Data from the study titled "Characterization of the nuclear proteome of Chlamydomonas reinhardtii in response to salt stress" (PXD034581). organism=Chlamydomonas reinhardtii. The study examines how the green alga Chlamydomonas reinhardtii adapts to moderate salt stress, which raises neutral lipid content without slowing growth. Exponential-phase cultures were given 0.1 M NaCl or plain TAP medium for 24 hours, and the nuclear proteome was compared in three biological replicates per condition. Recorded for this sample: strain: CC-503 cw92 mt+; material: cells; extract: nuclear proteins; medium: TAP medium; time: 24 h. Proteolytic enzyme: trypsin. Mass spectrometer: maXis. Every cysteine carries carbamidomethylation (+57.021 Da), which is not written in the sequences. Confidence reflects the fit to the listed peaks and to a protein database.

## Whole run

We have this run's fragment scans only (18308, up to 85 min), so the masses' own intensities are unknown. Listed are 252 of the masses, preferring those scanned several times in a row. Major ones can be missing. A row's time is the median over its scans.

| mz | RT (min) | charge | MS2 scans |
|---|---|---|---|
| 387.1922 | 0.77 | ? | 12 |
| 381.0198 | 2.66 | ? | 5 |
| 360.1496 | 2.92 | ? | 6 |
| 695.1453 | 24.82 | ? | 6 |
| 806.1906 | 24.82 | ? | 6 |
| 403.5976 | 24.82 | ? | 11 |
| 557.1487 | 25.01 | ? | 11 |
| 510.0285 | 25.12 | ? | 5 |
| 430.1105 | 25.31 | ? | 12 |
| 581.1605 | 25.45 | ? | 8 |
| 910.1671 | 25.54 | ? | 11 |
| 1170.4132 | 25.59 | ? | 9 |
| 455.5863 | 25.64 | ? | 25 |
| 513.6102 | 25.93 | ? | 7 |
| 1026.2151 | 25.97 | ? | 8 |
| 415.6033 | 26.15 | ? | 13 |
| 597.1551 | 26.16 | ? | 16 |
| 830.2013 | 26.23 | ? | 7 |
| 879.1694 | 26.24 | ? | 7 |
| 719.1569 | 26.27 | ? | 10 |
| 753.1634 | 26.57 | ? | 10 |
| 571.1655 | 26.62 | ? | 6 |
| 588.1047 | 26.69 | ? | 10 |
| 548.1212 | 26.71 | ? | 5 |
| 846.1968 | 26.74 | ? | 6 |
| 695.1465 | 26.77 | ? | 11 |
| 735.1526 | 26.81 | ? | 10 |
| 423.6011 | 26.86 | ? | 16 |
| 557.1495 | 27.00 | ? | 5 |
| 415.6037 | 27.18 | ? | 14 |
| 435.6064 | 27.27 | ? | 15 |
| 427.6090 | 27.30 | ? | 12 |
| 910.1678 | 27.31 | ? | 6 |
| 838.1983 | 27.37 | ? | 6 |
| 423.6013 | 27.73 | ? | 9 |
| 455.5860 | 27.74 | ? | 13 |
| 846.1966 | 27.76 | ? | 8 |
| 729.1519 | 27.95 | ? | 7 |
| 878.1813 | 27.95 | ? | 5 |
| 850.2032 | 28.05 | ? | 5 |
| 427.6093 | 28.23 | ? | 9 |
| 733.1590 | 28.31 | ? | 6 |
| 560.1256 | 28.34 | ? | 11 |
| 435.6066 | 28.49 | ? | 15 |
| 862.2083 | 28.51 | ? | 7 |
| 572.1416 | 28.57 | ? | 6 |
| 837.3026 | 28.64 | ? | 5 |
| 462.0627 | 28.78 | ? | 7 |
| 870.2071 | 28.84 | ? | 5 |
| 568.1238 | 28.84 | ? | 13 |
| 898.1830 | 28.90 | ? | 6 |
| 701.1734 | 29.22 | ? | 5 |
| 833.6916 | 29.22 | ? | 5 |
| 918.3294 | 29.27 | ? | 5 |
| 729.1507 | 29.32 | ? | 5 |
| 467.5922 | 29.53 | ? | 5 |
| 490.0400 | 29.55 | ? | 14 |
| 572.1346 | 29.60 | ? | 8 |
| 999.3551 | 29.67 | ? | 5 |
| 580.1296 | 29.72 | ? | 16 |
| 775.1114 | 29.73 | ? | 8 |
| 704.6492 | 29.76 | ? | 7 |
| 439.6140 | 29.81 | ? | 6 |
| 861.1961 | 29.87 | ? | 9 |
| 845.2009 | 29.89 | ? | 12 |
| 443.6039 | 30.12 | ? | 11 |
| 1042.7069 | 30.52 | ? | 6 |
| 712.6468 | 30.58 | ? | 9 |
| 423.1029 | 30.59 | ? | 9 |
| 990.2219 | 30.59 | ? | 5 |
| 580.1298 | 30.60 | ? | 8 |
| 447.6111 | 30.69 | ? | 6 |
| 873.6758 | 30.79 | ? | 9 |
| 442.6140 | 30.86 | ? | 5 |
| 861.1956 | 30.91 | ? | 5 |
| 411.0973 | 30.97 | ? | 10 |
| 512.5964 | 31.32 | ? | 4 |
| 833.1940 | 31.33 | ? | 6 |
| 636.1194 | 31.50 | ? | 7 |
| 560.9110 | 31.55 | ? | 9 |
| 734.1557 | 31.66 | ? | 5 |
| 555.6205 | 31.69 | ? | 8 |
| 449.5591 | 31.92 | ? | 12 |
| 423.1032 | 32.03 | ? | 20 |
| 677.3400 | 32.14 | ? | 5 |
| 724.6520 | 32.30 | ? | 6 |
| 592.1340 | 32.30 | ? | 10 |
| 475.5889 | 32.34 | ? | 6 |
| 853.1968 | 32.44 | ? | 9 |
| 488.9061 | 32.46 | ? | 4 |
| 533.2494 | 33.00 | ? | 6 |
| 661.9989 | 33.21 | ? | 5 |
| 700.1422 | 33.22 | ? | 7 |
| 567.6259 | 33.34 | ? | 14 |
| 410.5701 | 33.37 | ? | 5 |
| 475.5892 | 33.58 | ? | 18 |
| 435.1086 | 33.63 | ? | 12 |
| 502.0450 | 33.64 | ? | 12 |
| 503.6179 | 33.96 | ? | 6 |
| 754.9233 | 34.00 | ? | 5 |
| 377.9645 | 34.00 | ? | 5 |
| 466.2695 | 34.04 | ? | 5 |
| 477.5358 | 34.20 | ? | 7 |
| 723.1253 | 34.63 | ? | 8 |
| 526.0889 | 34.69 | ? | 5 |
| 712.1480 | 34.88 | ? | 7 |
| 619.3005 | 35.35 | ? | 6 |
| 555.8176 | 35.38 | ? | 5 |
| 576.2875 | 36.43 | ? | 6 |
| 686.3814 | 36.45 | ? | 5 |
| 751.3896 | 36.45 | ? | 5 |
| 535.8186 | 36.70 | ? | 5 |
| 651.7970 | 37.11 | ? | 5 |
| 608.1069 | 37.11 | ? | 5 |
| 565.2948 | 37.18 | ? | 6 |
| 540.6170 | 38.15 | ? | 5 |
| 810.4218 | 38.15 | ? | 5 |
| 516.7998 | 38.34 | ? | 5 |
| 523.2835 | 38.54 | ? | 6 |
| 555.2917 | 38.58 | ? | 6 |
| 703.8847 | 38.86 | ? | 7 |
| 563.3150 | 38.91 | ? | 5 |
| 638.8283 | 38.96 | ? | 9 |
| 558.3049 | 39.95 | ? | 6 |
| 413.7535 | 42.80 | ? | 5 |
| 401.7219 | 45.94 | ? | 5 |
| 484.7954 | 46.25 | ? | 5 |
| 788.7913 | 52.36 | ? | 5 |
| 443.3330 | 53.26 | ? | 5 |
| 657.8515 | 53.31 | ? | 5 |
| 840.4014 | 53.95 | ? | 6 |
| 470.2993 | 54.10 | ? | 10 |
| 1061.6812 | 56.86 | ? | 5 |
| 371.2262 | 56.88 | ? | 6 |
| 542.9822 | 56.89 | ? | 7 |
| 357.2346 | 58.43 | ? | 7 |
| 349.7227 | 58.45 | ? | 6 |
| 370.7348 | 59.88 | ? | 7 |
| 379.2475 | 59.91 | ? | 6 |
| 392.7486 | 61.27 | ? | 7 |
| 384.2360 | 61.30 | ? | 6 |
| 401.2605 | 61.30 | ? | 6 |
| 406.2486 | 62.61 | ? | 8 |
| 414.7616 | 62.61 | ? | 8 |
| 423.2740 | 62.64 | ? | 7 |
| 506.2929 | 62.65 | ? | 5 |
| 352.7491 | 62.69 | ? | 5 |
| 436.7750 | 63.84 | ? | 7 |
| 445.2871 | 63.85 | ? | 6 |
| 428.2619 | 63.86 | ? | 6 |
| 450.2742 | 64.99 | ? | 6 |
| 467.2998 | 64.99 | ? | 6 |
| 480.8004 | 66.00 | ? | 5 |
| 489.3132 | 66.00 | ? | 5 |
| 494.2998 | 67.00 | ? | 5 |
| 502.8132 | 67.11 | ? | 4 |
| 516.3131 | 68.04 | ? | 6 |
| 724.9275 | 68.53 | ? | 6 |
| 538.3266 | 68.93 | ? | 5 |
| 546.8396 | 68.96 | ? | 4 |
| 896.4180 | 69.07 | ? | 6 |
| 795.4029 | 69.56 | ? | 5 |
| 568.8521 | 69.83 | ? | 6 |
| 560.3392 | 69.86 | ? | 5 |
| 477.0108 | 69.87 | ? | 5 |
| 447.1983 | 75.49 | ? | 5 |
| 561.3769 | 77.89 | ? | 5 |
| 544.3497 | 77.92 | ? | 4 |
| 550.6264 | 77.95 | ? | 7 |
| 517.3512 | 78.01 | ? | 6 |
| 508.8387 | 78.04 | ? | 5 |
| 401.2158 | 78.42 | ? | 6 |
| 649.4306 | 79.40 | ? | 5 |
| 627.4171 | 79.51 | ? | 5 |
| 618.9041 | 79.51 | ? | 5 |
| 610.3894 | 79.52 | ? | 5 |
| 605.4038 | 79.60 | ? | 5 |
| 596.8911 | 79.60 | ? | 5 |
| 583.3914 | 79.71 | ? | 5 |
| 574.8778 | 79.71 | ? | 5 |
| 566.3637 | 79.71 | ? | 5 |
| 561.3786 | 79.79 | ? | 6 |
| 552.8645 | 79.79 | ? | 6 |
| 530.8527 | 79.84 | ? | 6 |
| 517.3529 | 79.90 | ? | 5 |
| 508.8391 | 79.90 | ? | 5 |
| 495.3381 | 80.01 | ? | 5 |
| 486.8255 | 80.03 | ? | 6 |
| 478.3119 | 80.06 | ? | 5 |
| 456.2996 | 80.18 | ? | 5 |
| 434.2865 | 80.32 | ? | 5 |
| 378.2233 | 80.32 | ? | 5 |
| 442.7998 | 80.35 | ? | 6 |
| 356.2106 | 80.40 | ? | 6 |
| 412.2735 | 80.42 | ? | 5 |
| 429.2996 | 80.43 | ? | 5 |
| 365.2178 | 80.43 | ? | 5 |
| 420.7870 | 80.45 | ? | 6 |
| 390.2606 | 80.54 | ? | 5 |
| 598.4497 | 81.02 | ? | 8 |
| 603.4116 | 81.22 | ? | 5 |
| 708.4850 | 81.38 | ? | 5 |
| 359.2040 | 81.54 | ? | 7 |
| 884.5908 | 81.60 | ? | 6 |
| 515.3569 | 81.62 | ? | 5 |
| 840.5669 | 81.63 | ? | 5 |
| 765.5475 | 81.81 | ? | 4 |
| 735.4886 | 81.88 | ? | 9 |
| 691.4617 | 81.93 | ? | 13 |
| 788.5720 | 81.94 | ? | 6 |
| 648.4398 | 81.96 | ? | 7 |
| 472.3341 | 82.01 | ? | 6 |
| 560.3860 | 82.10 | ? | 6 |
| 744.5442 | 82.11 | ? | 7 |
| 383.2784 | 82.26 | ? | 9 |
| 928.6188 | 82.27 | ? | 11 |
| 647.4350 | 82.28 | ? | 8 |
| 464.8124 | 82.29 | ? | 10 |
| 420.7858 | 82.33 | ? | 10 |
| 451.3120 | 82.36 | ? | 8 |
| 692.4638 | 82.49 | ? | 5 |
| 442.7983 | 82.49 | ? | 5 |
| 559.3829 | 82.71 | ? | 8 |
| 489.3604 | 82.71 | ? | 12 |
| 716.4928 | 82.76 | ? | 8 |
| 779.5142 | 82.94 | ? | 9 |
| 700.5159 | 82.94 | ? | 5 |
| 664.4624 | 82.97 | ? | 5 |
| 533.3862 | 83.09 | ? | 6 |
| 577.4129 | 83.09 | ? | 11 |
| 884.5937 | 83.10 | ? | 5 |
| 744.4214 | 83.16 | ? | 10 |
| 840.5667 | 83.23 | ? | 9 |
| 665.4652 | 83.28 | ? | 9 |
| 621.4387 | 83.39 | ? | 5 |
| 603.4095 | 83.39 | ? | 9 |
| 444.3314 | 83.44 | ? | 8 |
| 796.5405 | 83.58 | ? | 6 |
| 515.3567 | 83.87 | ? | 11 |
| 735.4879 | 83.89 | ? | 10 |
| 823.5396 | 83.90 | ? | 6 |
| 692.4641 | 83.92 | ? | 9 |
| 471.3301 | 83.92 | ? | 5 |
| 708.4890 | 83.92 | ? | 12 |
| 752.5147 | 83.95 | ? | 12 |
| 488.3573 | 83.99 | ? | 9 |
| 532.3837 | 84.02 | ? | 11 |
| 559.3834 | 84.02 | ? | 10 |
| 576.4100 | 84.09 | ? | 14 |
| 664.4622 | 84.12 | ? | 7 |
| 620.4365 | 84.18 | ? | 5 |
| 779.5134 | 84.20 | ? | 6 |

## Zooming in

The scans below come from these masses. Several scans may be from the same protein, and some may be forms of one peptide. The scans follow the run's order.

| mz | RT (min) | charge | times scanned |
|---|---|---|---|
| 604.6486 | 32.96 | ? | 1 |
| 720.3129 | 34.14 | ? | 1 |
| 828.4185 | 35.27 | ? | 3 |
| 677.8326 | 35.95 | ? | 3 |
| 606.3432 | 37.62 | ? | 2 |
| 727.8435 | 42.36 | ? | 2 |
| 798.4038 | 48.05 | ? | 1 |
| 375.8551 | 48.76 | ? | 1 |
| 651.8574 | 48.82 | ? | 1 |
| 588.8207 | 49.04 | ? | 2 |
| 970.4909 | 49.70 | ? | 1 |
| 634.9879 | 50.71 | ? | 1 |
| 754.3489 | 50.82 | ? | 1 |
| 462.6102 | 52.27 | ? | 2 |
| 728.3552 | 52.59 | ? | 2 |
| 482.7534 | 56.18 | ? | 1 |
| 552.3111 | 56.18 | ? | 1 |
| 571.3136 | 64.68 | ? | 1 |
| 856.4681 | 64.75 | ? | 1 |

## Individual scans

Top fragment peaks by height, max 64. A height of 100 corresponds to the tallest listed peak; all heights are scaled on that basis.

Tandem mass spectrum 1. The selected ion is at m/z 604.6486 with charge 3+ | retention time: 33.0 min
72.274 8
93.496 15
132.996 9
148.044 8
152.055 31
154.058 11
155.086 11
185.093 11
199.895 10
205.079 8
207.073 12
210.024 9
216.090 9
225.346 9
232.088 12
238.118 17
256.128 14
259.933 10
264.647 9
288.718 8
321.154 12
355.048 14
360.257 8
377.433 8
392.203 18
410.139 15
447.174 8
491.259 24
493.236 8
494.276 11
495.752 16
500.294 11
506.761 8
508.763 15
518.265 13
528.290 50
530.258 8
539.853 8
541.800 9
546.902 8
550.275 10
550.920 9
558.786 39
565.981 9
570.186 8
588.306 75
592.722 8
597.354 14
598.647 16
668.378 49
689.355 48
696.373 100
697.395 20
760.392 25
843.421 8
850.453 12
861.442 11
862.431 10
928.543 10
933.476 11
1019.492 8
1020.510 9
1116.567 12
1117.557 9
Ranking:
- RSAAAAPAPGTTATPGTTGR | probable, 90%
Protein: Steroid 5-alpha reductase C-terminal domain-containing protein (CHLRE_07g325450v5, A0A2K3DJC3)
Peak labels:
238.118 → internal PGT-H2O
256.128 → internal PGT
264.647 → b6^2
491.259 → y5
500.294 → a6
518.265 → b12-NH3^2
528.290 → b6
550.275 → y12-NH3^2
558.786 → y12^2
588.306 → y6
598.647 → prec-H2O^3
668.378 → a8
689.355 → y7
696.373 → b8
760.392 → y8
843.421 → y9-H2O
850.453 → b10
861.442 → y9
933.476 → b11-H2O
1019.492 → y11
1116.567 → y12

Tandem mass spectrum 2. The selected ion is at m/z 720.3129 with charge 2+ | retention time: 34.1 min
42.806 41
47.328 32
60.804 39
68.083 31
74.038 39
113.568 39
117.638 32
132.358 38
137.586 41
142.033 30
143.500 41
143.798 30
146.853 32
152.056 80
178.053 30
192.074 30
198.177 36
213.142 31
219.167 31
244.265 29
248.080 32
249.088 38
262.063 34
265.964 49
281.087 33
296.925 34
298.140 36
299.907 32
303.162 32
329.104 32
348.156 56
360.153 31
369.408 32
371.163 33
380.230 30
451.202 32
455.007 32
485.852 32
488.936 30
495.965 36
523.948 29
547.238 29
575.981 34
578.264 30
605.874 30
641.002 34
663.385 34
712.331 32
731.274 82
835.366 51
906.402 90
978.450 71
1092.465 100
Ranking:
- M[Oxidation]TVDAAGTCAEAAR | probable, 90%
Protein: Ribosome biogenesis regulatory protein (CHLRE_01g020950v5, A0A2K3E650)
Peak labels:
249.088 → b2
348.156 → b3
835.366 → y8
906.402 → y9
1092.465 → y11

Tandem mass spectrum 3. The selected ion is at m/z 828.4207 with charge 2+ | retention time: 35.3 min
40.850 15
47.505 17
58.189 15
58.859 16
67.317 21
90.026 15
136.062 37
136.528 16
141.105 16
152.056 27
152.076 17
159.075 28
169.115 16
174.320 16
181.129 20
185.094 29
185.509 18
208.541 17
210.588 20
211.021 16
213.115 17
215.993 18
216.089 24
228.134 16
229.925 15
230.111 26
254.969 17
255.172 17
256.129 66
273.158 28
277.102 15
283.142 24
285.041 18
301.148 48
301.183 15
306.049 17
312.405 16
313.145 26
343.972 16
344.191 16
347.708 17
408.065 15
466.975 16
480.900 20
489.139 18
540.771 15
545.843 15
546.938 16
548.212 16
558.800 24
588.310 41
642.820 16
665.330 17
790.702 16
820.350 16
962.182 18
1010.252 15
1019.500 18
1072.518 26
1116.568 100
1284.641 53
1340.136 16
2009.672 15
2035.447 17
Relative to scan 1, the neutral mass is about 156.10 Da lighter. The peaks in common include scan 1's y6, y11 and y12.
Ranking:
- SAAAAPAPGTTATPGTTGR | probable, 90%
Protein: Steroid 5-alpha reductase C-terminal domain-containing protein (CHLRE_07g325450v5, A0A2K3DJC3)
Peak labels:
159.075 → b2
230.111 → b3
256.129 → internal PGT
283.142 → b4-H2O
301.148 → b4
588.310 → y6
642.820 → y14^2
1019.500 → y11
1116.568 → y12
1284.641 → y14

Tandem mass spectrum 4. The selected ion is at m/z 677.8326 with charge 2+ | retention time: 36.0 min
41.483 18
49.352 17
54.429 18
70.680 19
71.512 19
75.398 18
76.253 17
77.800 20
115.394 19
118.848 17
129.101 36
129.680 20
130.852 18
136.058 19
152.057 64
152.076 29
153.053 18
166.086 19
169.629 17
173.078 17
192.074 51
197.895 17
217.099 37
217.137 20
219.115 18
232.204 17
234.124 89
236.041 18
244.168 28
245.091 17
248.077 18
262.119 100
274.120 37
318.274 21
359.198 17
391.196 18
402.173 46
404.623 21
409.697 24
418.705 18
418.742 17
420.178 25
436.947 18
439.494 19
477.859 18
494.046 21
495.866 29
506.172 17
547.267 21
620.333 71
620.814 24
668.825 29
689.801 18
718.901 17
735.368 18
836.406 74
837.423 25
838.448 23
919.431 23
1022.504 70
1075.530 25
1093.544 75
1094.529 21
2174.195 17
Ranking:
- NFASVTDTKSER | confident, 99%
Protein: Ribosome biogenesis regulatory protein (CHLRE_01g020950v5, A0A2K3E650)
Peak labels:
234.124 → a2
245.091 → b2-NH3
262.119 → b2
391.196 → y3
402.173 → b4-H2O
409.697 → y7-H2O^2
418.705 → y7^2
547.267 → y10^2
620.333 → y5
620.814 → y11^2
668.825 → prec-H2O^2
735.368 → y6
836.406 → y7
1022.504 → y9
1075.530 → y10-H2O
1093.544 → y10

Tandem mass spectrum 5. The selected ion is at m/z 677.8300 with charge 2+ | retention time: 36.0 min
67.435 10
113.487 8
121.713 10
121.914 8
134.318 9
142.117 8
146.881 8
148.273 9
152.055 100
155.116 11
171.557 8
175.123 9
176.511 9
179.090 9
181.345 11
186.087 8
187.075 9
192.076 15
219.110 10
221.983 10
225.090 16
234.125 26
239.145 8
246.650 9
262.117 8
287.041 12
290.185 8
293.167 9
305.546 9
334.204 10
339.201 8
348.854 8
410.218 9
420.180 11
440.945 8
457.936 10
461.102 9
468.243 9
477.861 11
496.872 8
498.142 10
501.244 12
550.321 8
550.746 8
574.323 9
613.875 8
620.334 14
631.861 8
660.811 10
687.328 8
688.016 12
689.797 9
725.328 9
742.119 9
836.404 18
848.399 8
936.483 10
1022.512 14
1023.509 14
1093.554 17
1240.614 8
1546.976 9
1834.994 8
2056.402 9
The same precursor as scan 4 and at about the same time. The peaks in common include scan 4's b2, y5, y7, y9 and y10.
Ranking:
- NFASVTDTKSER | confident, 99%
Protein: Ribosome biogenesis regulatory protein (CHLRE_01g020950v5, A0A2K3E650)
Peak labels:
234.125 → a2
262.117 → b2
420.180 → b4
468.243 → y8^2
501.244 → b5-H2O
620.334 → y5
836.404 → y7
1022.512 → y9
1023.509 → y9 iso1
1093.554 → y10
1240.614 → y11

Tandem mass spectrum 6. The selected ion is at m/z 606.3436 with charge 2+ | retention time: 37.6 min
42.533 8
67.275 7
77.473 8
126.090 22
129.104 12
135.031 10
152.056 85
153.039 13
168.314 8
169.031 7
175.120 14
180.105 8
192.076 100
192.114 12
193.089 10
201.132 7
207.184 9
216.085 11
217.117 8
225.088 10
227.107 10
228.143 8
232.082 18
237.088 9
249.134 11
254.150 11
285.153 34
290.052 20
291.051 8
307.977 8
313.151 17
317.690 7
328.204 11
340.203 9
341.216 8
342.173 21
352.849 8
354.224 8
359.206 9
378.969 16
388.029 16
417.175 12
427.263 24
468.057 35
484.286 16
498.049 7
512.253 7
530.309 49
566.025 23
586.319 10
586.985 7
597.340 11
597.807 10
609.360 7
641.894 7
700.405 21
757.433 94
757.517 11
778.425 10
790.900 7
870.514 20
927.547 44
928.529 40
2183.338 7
Ranking:
- AGGVGLNIIGANR | probable, 90%
Protein: Uncharacterized protein (CHLRE_03g201850v5, A0A2K3DZB6)
Peak labels:
175.120 → y1
285.153 → b4
341.216 → internal LNI
342.173 → b5
530.309 → y5
597.340 → prec-H2O^2
757.433 → y7
870.514 → y8
927.547 → y9

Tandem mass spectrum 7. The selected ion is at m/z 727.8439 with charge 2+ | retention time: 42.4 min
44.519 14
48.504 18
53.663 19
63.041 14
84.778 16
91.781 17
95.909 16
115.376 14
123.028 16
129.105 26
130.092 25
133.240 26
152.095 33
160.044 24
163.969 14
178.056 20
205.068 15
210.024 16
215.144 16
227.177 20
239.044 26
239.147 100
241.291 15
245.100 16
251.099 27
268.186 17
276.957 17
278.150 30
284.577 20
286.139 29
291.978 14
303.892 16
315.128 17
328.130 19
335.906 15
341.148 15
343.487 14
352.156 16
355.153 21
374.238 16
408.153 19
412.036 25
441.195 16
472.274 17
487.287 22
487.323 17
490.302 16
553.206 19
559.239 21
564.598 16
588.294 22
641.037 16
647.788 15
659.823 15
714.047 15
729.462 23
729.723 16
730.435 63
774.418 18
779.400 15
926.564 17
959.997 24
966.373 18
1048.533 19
Ranking:
- DYQDEKADVIMK | probable, 90%
Protein: Uncharacterized protein (CHLRE_02g103550v5, A8I4H4)
Peak labels:
251.099 → a2
278.150 → y2
490.302 → y4
1048.533 → y9

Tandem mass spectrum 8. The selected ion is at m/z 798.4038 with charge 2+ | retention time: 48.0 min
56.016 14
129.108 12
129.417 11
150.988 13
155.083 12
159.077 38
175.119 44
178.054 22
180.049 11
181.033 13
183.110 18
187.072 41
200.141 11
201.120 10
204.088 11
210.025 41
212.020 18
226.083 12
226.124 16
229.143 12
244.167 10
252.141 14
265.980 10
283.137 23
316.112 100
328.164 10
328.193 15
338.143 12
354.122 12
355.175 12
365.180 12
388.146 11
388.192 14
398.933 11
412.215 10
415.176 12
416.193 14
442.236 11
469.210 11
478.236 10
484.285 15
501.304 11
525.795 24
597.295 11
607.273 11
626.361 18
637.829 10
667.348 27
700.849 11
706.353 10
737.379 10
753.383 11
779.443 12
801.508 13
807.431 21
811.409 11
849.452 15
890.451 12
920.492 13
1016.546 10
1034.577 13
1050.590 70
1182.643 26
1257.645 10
Ranking:
- DAEVMPIVDRPEPK | probable, 90%
Protein: Ribosome biogenesis protein BOP1 homolog (CHLREDRAFT_111274, A8ID74)
Peak labels:
159.077 → a2
187.072 → b2
244.167 → y2
316.112 → b3
412.215 → y7-NH3^2
415.176 → b4
484.285 → internal IVDR
525.795 → y9^2
626.361 → y5
1050.590 → y9

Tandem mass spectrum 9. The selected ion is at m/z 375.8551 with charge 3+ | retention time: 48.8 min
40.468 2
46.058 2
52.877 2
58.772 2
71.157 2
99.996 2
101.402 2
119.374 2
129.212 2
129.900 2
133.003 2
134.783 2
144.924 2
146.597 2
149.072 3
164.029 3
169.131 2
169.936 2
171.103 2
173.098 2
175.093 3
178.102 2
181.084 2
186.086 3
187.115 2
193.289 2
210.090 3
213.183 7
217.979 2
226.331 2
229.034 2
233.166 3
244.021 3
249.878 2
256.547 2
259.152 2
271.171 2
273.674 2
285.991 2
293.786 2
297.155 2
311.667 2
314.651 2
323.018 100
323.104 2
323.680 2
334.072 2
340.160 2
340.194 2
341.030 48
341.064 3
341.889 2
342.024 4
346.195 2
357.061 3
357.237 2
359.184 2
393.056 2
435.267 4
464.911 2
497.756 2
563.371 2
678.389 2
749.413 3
Ranking:
- MGGMADKFLR | possible, 50%
- anything else | possible, 50%
Protein: Ribosome biogenesis regulatory protein (CHLRE_01g020950v5, A0A2K3E650), if the peptide is right
Peak labels:
271.171 → y2-NH3
273.674 → y4-NH3^2
435.267 → y3
497.756 → y9^2
563.371 → y4
678.389 → y5

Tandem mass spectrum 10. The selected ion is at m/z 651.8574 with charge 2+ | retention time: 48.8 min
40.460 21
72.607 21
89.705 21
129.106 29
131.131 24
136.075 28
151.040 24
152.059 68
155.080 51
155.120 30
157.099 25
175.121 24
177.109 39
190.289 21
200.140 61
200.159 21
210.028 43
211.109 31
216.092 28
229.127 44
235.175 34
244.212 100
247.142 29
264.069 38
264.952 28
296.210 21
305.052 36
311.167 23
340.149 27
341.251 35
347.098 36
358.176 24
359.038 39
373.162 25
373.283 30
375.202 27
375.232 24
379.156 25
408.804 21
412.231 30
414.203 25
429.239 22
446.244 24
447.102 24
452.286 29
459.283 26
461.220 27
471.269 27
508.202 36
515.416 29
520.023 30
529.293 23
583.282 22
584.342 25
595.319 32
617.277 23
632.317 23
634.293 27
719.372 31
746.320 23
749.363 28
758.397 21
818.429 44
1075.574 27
Ranking:
- NLEKVCADLIK | unlikely, 35%
- anything else | likely, 65%
Protein: Small ribosomal subunit protein uS10 domain-containing protein (CHLRE_16g660150v5, A0A2K3CTK0), if the peptide is right
Peak labels:
200.140 → a2
211.109 → b2-NH3
340.149 → b3-NH3
373.283 → y3
529.293 → y9-H2O^2
584.342 → b5
719.372 → y6
818.429 → y7
1075.574 → y9

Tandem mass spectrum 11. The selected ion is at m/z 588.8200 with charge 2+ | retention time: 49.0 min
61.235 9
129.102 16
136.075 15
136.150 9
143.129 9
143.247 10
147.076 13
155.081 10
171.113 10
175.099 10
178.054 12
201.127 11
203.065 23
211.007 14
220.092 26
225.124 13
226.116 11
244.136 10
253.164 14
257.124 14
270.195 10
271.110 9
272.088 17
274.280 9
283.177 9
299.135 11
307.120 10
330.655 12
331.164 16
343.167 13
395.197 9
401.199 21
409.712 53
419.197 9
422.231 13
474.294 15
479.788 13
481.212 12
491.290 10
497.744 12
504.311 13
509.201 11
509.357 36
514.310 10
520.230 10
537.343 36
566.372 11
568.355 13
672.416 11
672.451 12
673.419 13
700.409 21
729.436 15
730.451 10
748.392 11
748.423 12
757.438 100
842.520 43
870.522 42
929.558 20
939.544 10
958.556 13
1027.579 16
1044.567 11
Ranking:
- IRGPIYGISSN | confident, 99%
Protein: Core Histone H2A/H2B/H3 domain-containing protein (CHLRE_16g661450v5, A8J8Q1)
Peak labels:
136.075 → immonium Y
203.065 → y2-NH3
220.092 → y2
253.164 → b2-NH3
270.195 → b2
307.120 → y3
537.343 → b5
672.416 → a6
700.409 → b6
729.436 → a7
757.438 → b7
842.520 → a8
870.522 → b8
939.544 → b9-H2O
1044.567 → b10

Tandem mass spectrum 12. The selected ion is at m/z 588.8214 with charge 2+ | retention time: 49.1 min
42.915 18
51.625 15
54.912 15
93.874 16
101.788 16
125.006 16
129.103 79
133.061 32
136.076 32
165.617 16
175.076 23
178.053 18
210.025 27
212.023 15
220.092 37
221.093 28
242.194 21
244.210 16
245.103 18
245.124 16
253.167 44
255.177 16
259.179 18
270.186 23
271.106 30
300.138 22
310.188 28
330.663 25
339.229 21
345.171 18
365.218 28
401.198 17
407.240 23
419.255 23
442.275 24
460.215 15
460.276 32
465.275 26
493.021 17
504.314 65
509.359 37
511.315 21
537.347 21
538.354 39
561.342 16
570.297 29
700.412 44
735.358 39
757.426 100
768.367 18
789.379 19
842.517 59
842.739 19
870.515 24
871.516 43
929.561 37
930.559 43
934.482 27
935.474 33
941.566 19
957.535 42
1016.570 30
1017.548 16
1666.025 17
Same precursor as scan 11 and at about the same time. Recurring here: scan 11's b5, b6, b7, b8 and y2.
Ranking:
- IRGPIYGISSN | confident, 99%
Protein: Core Histone H2A/H2B/H3 domain-containing protein (CHLRE_16g661450v5, A8J8Q1)
Peak labels:
133.061 → y1
136.076 → immonium Y
220.092 → y2
242.194 → a2
253.167 → b2-NH3
310.188 → b3-NH3
407.240 → b4-NH3
537.347 → b5
700.412 → b6
735.358 → y7-H2O
757.426 → b7
842.517 → a8
870.515 → b8
957.535 → b9

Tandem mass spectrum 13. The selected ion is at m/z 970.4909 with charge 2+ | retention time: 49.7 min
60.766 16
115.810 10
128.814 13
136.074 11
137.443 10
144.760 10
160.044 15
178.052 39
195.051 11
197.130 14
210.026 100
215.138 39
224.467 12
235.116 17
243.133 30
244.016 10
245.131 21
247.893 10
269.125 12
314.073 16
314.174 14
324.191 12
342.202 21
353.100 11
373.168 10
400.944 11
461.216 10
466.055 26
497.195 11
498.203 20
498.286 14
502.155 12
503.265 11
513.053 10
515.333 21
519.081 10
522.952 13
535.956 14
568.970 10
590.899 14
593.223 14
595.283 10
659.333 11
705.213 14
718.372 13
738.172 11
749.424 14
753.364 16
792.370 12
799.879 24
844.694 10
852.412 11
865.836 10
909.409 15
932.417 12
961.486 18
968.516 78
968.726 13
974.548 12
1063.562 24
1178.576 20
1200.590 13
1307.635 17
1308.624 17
Ranking:
- ELVYKEDGQEYAQVIR | confident, 99%
Protein: Uncharacterized protein (CHLRE_02g103550v5, A8I4H4)
Peak labels:
136.074 → immonium Y
215.138 → a2
243.133 → b2
324.191 → b3-H2O
342.202 → b3
373.168 → internal KED
515.333 → y4
718.372 → y12^2
749.424 → y6
799.879 → y13^2
961.486 → prec-H2O^2
1063.562 → y9
1178.576 → y10
1307.635 → y11

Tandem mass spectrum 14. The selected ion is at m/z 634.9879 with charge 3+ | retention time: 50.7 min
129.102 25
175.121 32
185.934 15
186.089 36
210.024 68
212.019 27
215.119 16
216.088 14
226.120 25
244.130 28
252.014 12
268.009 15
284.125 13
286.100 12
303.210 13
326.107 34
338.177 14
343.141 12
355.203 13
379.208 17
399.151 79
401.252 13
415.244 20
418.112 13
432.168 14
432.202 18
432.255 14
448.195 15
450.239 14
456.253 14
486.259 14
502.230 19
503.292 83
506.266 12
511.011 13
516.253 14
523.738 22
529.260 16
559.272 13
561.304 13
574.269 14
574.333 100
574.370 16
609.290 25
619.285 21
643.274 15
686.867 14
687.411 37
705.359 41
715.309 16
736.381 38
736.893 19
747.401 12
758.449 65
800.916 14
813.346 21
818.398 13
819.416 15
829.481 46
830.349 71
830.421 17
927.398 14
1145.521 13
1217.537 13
Ranking:
- STDKPGEDPFAALAAEKR | confident, 99%
Protein: Ribosome biogenesis regulatory protein (CHLRE_01g020950v5, A0A2K3E650)
Peak labels:
175.121 → y1
284.125 → internal PGE
286.100 → b3-H2O
303.210 → y2
399.151 → internal PGED
415.244 → y8^2
432.202 → b4
432.255 → y3
486.259 → y4-NH3
503.292 → y4
529.260 → b5
574.333 → y5
643.274 → internal PGEDPF
687.411 → y6
736.381 → y14^2
758.449 → y7
829.481 → y8
830.349 → b8
927.398 → b9
1145.521 → b11

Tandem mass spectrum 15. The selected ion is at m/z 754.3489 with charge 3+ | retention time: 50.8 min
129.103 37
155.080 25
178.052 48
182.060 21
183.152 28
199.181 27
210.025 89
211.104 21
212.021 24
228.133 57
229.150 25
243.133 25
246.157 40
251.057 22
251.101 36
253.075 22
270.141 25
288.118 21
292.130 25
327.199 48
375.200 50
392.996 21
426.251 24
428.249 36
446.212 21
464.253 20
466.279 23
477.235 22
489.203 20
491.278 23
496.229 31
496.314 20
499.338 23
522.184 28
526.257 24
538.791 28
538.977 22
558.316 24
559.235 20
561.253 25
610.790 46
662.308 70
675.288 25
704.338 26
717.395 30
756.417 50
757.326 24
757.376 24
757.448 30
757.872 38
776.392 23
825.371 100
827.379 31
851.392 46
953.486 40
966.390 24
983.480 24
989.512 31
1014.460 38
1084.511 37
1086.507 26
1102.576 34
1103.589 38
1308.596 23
Ranking:
- DYQDEKADVIMKYTADEAR | probable, 90%
Protein: Uncharacterized protein (CHLRE_02g103550v5, A8I4H4)
Peak labels:
246.157 → y2
251.101 → a2
288.118 → internal TAD
375.200 → y3
464.253 → internal KYTA
477.235 → y8^2
522.184 → b4
561.253 → y5
662.308 → y6
825.371 → y7
953.486 → y8
983.480 → y17-NH3^2
1084.511 → y9
1308.596 → b11

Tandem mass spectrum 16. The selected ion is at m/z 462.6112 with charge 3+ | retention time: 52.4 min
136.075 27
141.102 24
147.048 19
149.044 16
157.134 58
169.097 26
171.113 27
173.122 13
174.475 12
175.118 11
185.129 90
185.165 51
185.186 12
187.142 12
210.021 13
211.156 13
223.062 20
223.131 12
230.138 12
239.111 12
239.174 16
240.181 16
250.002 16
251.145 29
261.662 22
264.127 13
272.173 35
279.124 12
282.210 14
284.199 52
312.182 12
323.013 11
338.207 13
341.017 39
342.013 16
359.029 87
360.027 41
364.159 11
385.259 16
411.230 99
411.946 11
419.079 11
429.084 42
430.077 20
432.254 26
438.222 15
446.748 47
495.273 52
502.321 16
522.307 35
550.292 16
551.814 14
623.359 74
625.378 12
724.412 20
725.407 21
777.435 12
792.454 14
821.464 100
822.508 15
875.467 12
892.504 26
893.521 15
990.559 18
Ranking:
- LAVLPAPTTHLPR | confident, 99%
Protein: Ribosome biogenesis regulatory protein (CHLRE_01g020950v5, A0A2K3E650)
Peak labels:
141.102 → internal PA-CO
157.134 → a2
169.097 → internal PA
171.113 → internal AV
175.118 → y1
185.129 → b2
261.662 → y4^2
272.173 → y2
284.199 → b3
312.182 → y5^2
385.259 → y3
411.230 → y7^2
446.748 → y8^2
495.273 → y9^2
522.307 → y4
551.814 → y10^2
623.359 → y5
724.412 → y6
821.464 → y7
875.467 → y8-NH3
892.504 → y8

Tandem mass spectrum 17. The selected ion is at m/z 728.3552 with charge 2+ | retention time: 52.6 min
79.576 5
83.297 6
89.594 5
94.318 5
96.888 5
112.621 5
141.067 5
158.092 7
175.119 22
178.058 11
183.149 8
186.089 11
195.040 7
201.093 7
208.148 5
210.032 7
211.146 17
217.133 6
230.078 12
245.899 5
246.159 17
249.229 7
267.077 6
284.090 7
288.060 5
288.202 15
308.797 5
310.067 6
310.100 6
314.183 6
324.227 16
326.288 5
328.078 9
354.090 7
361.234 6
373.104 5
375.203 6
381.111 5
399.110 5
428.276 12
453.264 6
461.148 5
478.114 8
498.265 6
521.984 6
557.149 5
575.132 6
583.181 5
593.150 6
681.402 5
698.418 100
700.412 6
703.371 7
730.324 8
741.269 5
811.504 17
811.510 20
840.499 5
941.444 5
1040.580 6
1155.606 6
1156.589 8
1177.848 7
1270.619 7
Ranking:
- ANDDNDIPIIEAR | confident, 99%
Protein: Ribosome biogenesis regulatory protein (CHLRE_01g020950v5, A0A2K3E650)
Peak labels:
158.092 → a2
175.119 → y1
186.089 → b2
246.159 → y2
284.090 → b3-NH3
324.227 → internal IPI
375.203 → y3
399.110 → b4-NH3
681.402 → y6-NH3
698.418 → y6
741.269 → b7-NH3
811.504 → y7
1040.580 → y9
1155.606 → y10
1270.619 → y11

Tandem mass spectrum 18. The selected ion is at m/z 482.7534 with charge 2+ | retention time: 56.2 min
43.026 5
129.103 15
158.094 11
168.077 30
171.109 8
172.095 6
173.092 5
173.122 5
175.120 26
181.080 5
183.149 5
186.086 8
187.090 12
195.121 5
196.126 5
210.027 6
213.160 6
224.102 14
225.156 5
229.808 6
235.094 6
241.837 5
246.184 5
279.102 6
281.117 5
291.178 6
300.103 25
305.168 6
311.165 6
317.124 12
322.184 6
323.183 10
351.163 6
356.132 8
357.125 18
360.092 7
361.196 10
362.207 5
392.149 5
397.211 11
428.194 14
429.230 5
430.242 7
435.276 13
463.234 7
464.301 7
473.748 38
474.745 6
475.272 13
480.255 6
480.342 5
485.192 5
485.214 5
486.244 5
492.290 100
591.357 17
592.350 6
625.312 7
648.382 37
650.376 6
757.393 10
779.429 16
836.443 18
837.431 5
Ranking:
- QGMGVGLFR | confident, 99%
Protein: Small ribosomal subunit protein eS19 (CHLRE_02g106600v5, A8I403)
Peak labels:
158.094 → a2
168.077 → b2-H2O
175.120 → y1
186.086 → b2
300.103 → b3-NH3
317.124 → b3
322.184 → y2
356.132 → b4-H2O
357.125 → b4-NH3
435.276 → y3
473.748 → prec-H2O^2
475.272 → y4-NH3
492.290 → y4
591.357 → y5
625.312 → b7-H2O
648.382 → y6
779.429 → y7
836.443 → y8

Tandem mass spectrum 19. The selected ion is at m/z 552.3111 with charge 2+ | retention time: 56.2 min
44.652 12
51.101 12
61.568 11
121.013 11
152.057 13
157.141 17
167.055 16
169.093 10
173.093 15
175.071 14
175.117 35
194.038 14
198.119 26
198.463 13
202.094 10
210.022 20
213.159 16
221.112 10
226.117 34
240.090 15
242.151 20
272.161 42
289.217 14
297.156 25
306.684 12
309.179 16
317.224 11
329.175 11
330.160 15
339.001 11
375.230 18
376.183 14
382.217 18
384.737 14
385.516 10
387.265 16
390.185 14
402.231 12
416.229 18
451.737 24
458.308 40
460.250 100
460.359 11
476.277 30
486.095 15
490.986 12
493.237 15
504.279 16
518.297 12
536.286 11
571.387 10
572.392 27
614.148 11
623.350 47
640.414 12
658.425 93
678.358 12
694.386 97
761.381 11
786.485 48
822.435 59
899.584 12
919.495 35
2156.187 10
Ranking:
- ALPQAFTSLR | confident, 99%
Protein: Ribosome biogenesis protein BOP1 homolog (CHLREDRAFT_111274, A8ID74)
Peak labels:
175.117 → y1
297.156 → internal PQA
375.230 → y3
451.737 → y8-NH3^2
460.250 → y8^2
476.277 → y4
623.350 → y5
694.386 → y6
822.435 → y7
919.495 → y8

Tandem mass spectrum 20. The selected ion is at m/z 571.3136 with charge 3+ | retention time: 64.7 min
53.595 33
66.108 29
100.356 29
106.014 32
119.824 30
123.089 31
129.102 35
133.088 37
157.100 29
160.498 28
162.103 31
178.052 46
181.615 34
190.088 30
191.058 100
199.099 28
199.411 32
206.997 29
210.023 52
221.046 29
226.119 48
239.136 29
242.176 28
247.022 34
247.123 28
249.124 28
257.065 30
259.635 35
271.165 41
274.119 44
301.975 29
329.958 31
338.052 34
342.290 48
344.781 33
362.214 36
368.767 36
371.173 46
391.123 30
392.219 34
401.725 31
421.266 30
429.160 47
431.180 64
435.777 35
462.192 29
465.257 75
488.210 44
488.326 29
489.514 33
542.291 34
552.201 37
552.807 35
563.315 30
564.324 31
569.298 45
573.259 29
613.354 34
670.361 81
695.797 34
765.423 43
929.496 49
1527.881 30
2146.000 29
Ranking:
- ANDKIQLPSWVDVVK | possible, 60%
- anything else | possible, 40%
Protein: Small ribosomal subunit protein eS19 (CHLRE_02g106600v5, A8I403), if the peptide is right
Peak labels:
129.102 → y1-H2O
392.219 → b7^2
465.257 → y8^2
542.291 → b5
670.361 → b6
765.423 → b7-H2O
929.496 → y8

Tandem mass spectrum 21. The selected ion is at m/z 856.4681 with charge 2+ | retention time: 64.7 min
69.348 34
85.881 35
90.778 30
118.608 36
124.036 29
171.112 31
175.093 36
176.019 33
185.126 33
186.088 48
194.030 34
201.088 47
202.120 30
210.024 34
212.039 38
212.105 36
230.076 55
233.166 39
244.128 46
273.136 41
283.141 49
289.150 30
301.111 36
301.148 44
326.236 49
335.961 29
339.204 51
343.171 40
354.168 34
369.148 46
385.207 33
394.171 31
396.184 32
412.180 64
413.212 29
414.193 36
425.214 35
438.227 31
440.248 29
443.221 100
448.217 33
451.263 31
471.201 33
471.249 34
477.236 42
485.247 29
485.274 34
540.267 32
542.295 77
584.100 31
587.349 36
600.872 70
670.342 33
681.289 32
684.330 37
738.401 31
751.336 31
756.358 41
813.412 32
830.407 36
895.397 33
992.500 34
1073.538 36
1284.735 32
Ranking:
- ANDKIQLPSWVDVVK | probable, 85%
- anything else | unlikely, 15%
Protein: Small ribosomal subunit protein eS19 (CHLRE_02g106600v5, A8I403)
Peak labels:
186.088 → b2
301.111 → b3
412.180 → b4-NH3
542.295 → b5
670.342 → b6

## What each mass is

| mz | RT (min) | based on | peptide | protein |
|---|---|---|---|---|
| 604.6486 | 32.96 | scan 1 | RSAAAAPAPGTTATPGTTGR | Steroid 5-alpha reductase C-terminal domain-containing protein (A0A2K3DJC3) |
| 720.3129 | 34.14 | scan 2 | M[Oxidation]TVDAAGTCAEAAR | Ribosome biogenesis regulatory protein (A0A2K3E650) |
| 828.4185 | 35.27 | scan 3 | SAAAAPAPGTTATPGTTGR | Steroid 5-alpha reductase C-terminal domain-containing protein (A0A2K3DJC3) |
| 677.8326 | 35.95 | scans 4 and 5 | NFASVTDTKSER | Ribosome biogenesis regulatory protein (A0A2K3E650) |
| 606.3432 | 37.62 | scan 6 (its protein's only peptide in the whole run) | AGGVGLNIIGANR | Uncharacterized protein (A0A2K3DZB6) (rests on one peptide) |
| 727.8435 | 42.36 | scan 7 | DYQDEKADVIMK | Uncharacterized protein (A8I4H4) |
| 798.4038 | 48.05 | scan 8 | DAEVMPIVDRPEPK | CHLREDRAFT_111274 |
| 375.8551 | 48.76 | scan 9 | MGGMADKFLR (uncertain) | Ribosome biogenesis regulatory protein (A0A2K3E650), if the peptide is right |
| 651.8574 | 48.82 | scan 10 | NLEKVCADLIK (only a guess) | Small ribosomal subunit protein uS10 domain-containing protein (A0A2K3CTK0), if the peptide is right |
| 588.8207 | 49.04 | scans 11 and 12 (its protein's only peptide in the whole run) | IRGPIYGISSN | Core Histone H2A/H2B/H3 domain-containing protein (A8J8Q1) (rests on one peptide) |
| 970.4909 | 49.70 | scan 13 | ELVYKEDGQEYAQVIR | Uncharacterized protein (A8I4H4) |
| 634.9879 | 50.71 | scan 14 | STDKPGEDPFAALAAEKR | Ribosome biogenesis regulatory protein (A0A2K3E650) |
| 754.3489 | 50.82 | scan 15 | DYQDEKADVIMKYTADEAR | Uncharacterized protein (A8I4H4) |
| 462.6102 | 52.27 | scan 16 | LAVLPAPTTHLPR | Ribosome biogenesis regulatory protein (A0A2K3E650) |
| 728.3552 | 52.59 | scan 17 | ANDDNDIPIIEAR | Ribosome biogenesis regulatory protein (A0A2K3E650) |
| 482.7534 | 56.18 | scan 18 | QGMGVGLFR | Small ribosomal subunit protein eS19 (A8I403) |
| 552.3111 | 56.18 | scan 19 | ALPQAFTSLR | CHLREDRAFT_111274 |
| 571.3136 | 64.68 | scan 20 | ANDKIQLPSWVDVVK (uncertain) | Small ribosomal subunit protein eS19 (A8I403), if the peptide is right |
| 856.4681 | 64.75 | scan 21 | ANDKIQLPSWVDVVK | Small ribosomal subunit protein eS19 (A8I403) |

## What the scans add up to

- Scans 1 and 3: 2 peptides of Steroid 5-alpha reductase C-terminal domain-containing protein (CHLRE_07g325450v5, A0A2K3DJC3). These scans cover residues 87-106 of its 631 residues.
- Scans 2, 4, 5, 14, 16 and 17: 5 peptides of Ribosome biogenesis regulatory protein (CHLRE_01g020950v5, A0A2K3E650). These scans cover residues 47-60, 83-95, 143-173 and 270-281 of its 406 residues. Scan 9 may belong here too.
- Scans 7, 13 and 15: 3 peptides of Uncharacterized protein (CHLRE_02g103550v5, A8I4H4). These scans cover residues 25-40 and 83-101 of its 141 residues.
- Scans 8 and 19: 2 peptides of Ribosome biogenesis protein BOP1 homolog (CHLREDRAFT_111274, A8ID74). These scans cover residues 272-285 and 392-401 of its 797 residues.
- Scans 18 and 21: 2 peptides of Small ribosomal subunit protein eS19 (CHLRE_02g106600v5, A8I403). These scans cover residues 27-41 and 71-79 of its 150 residues. Scan 20 may belong here too.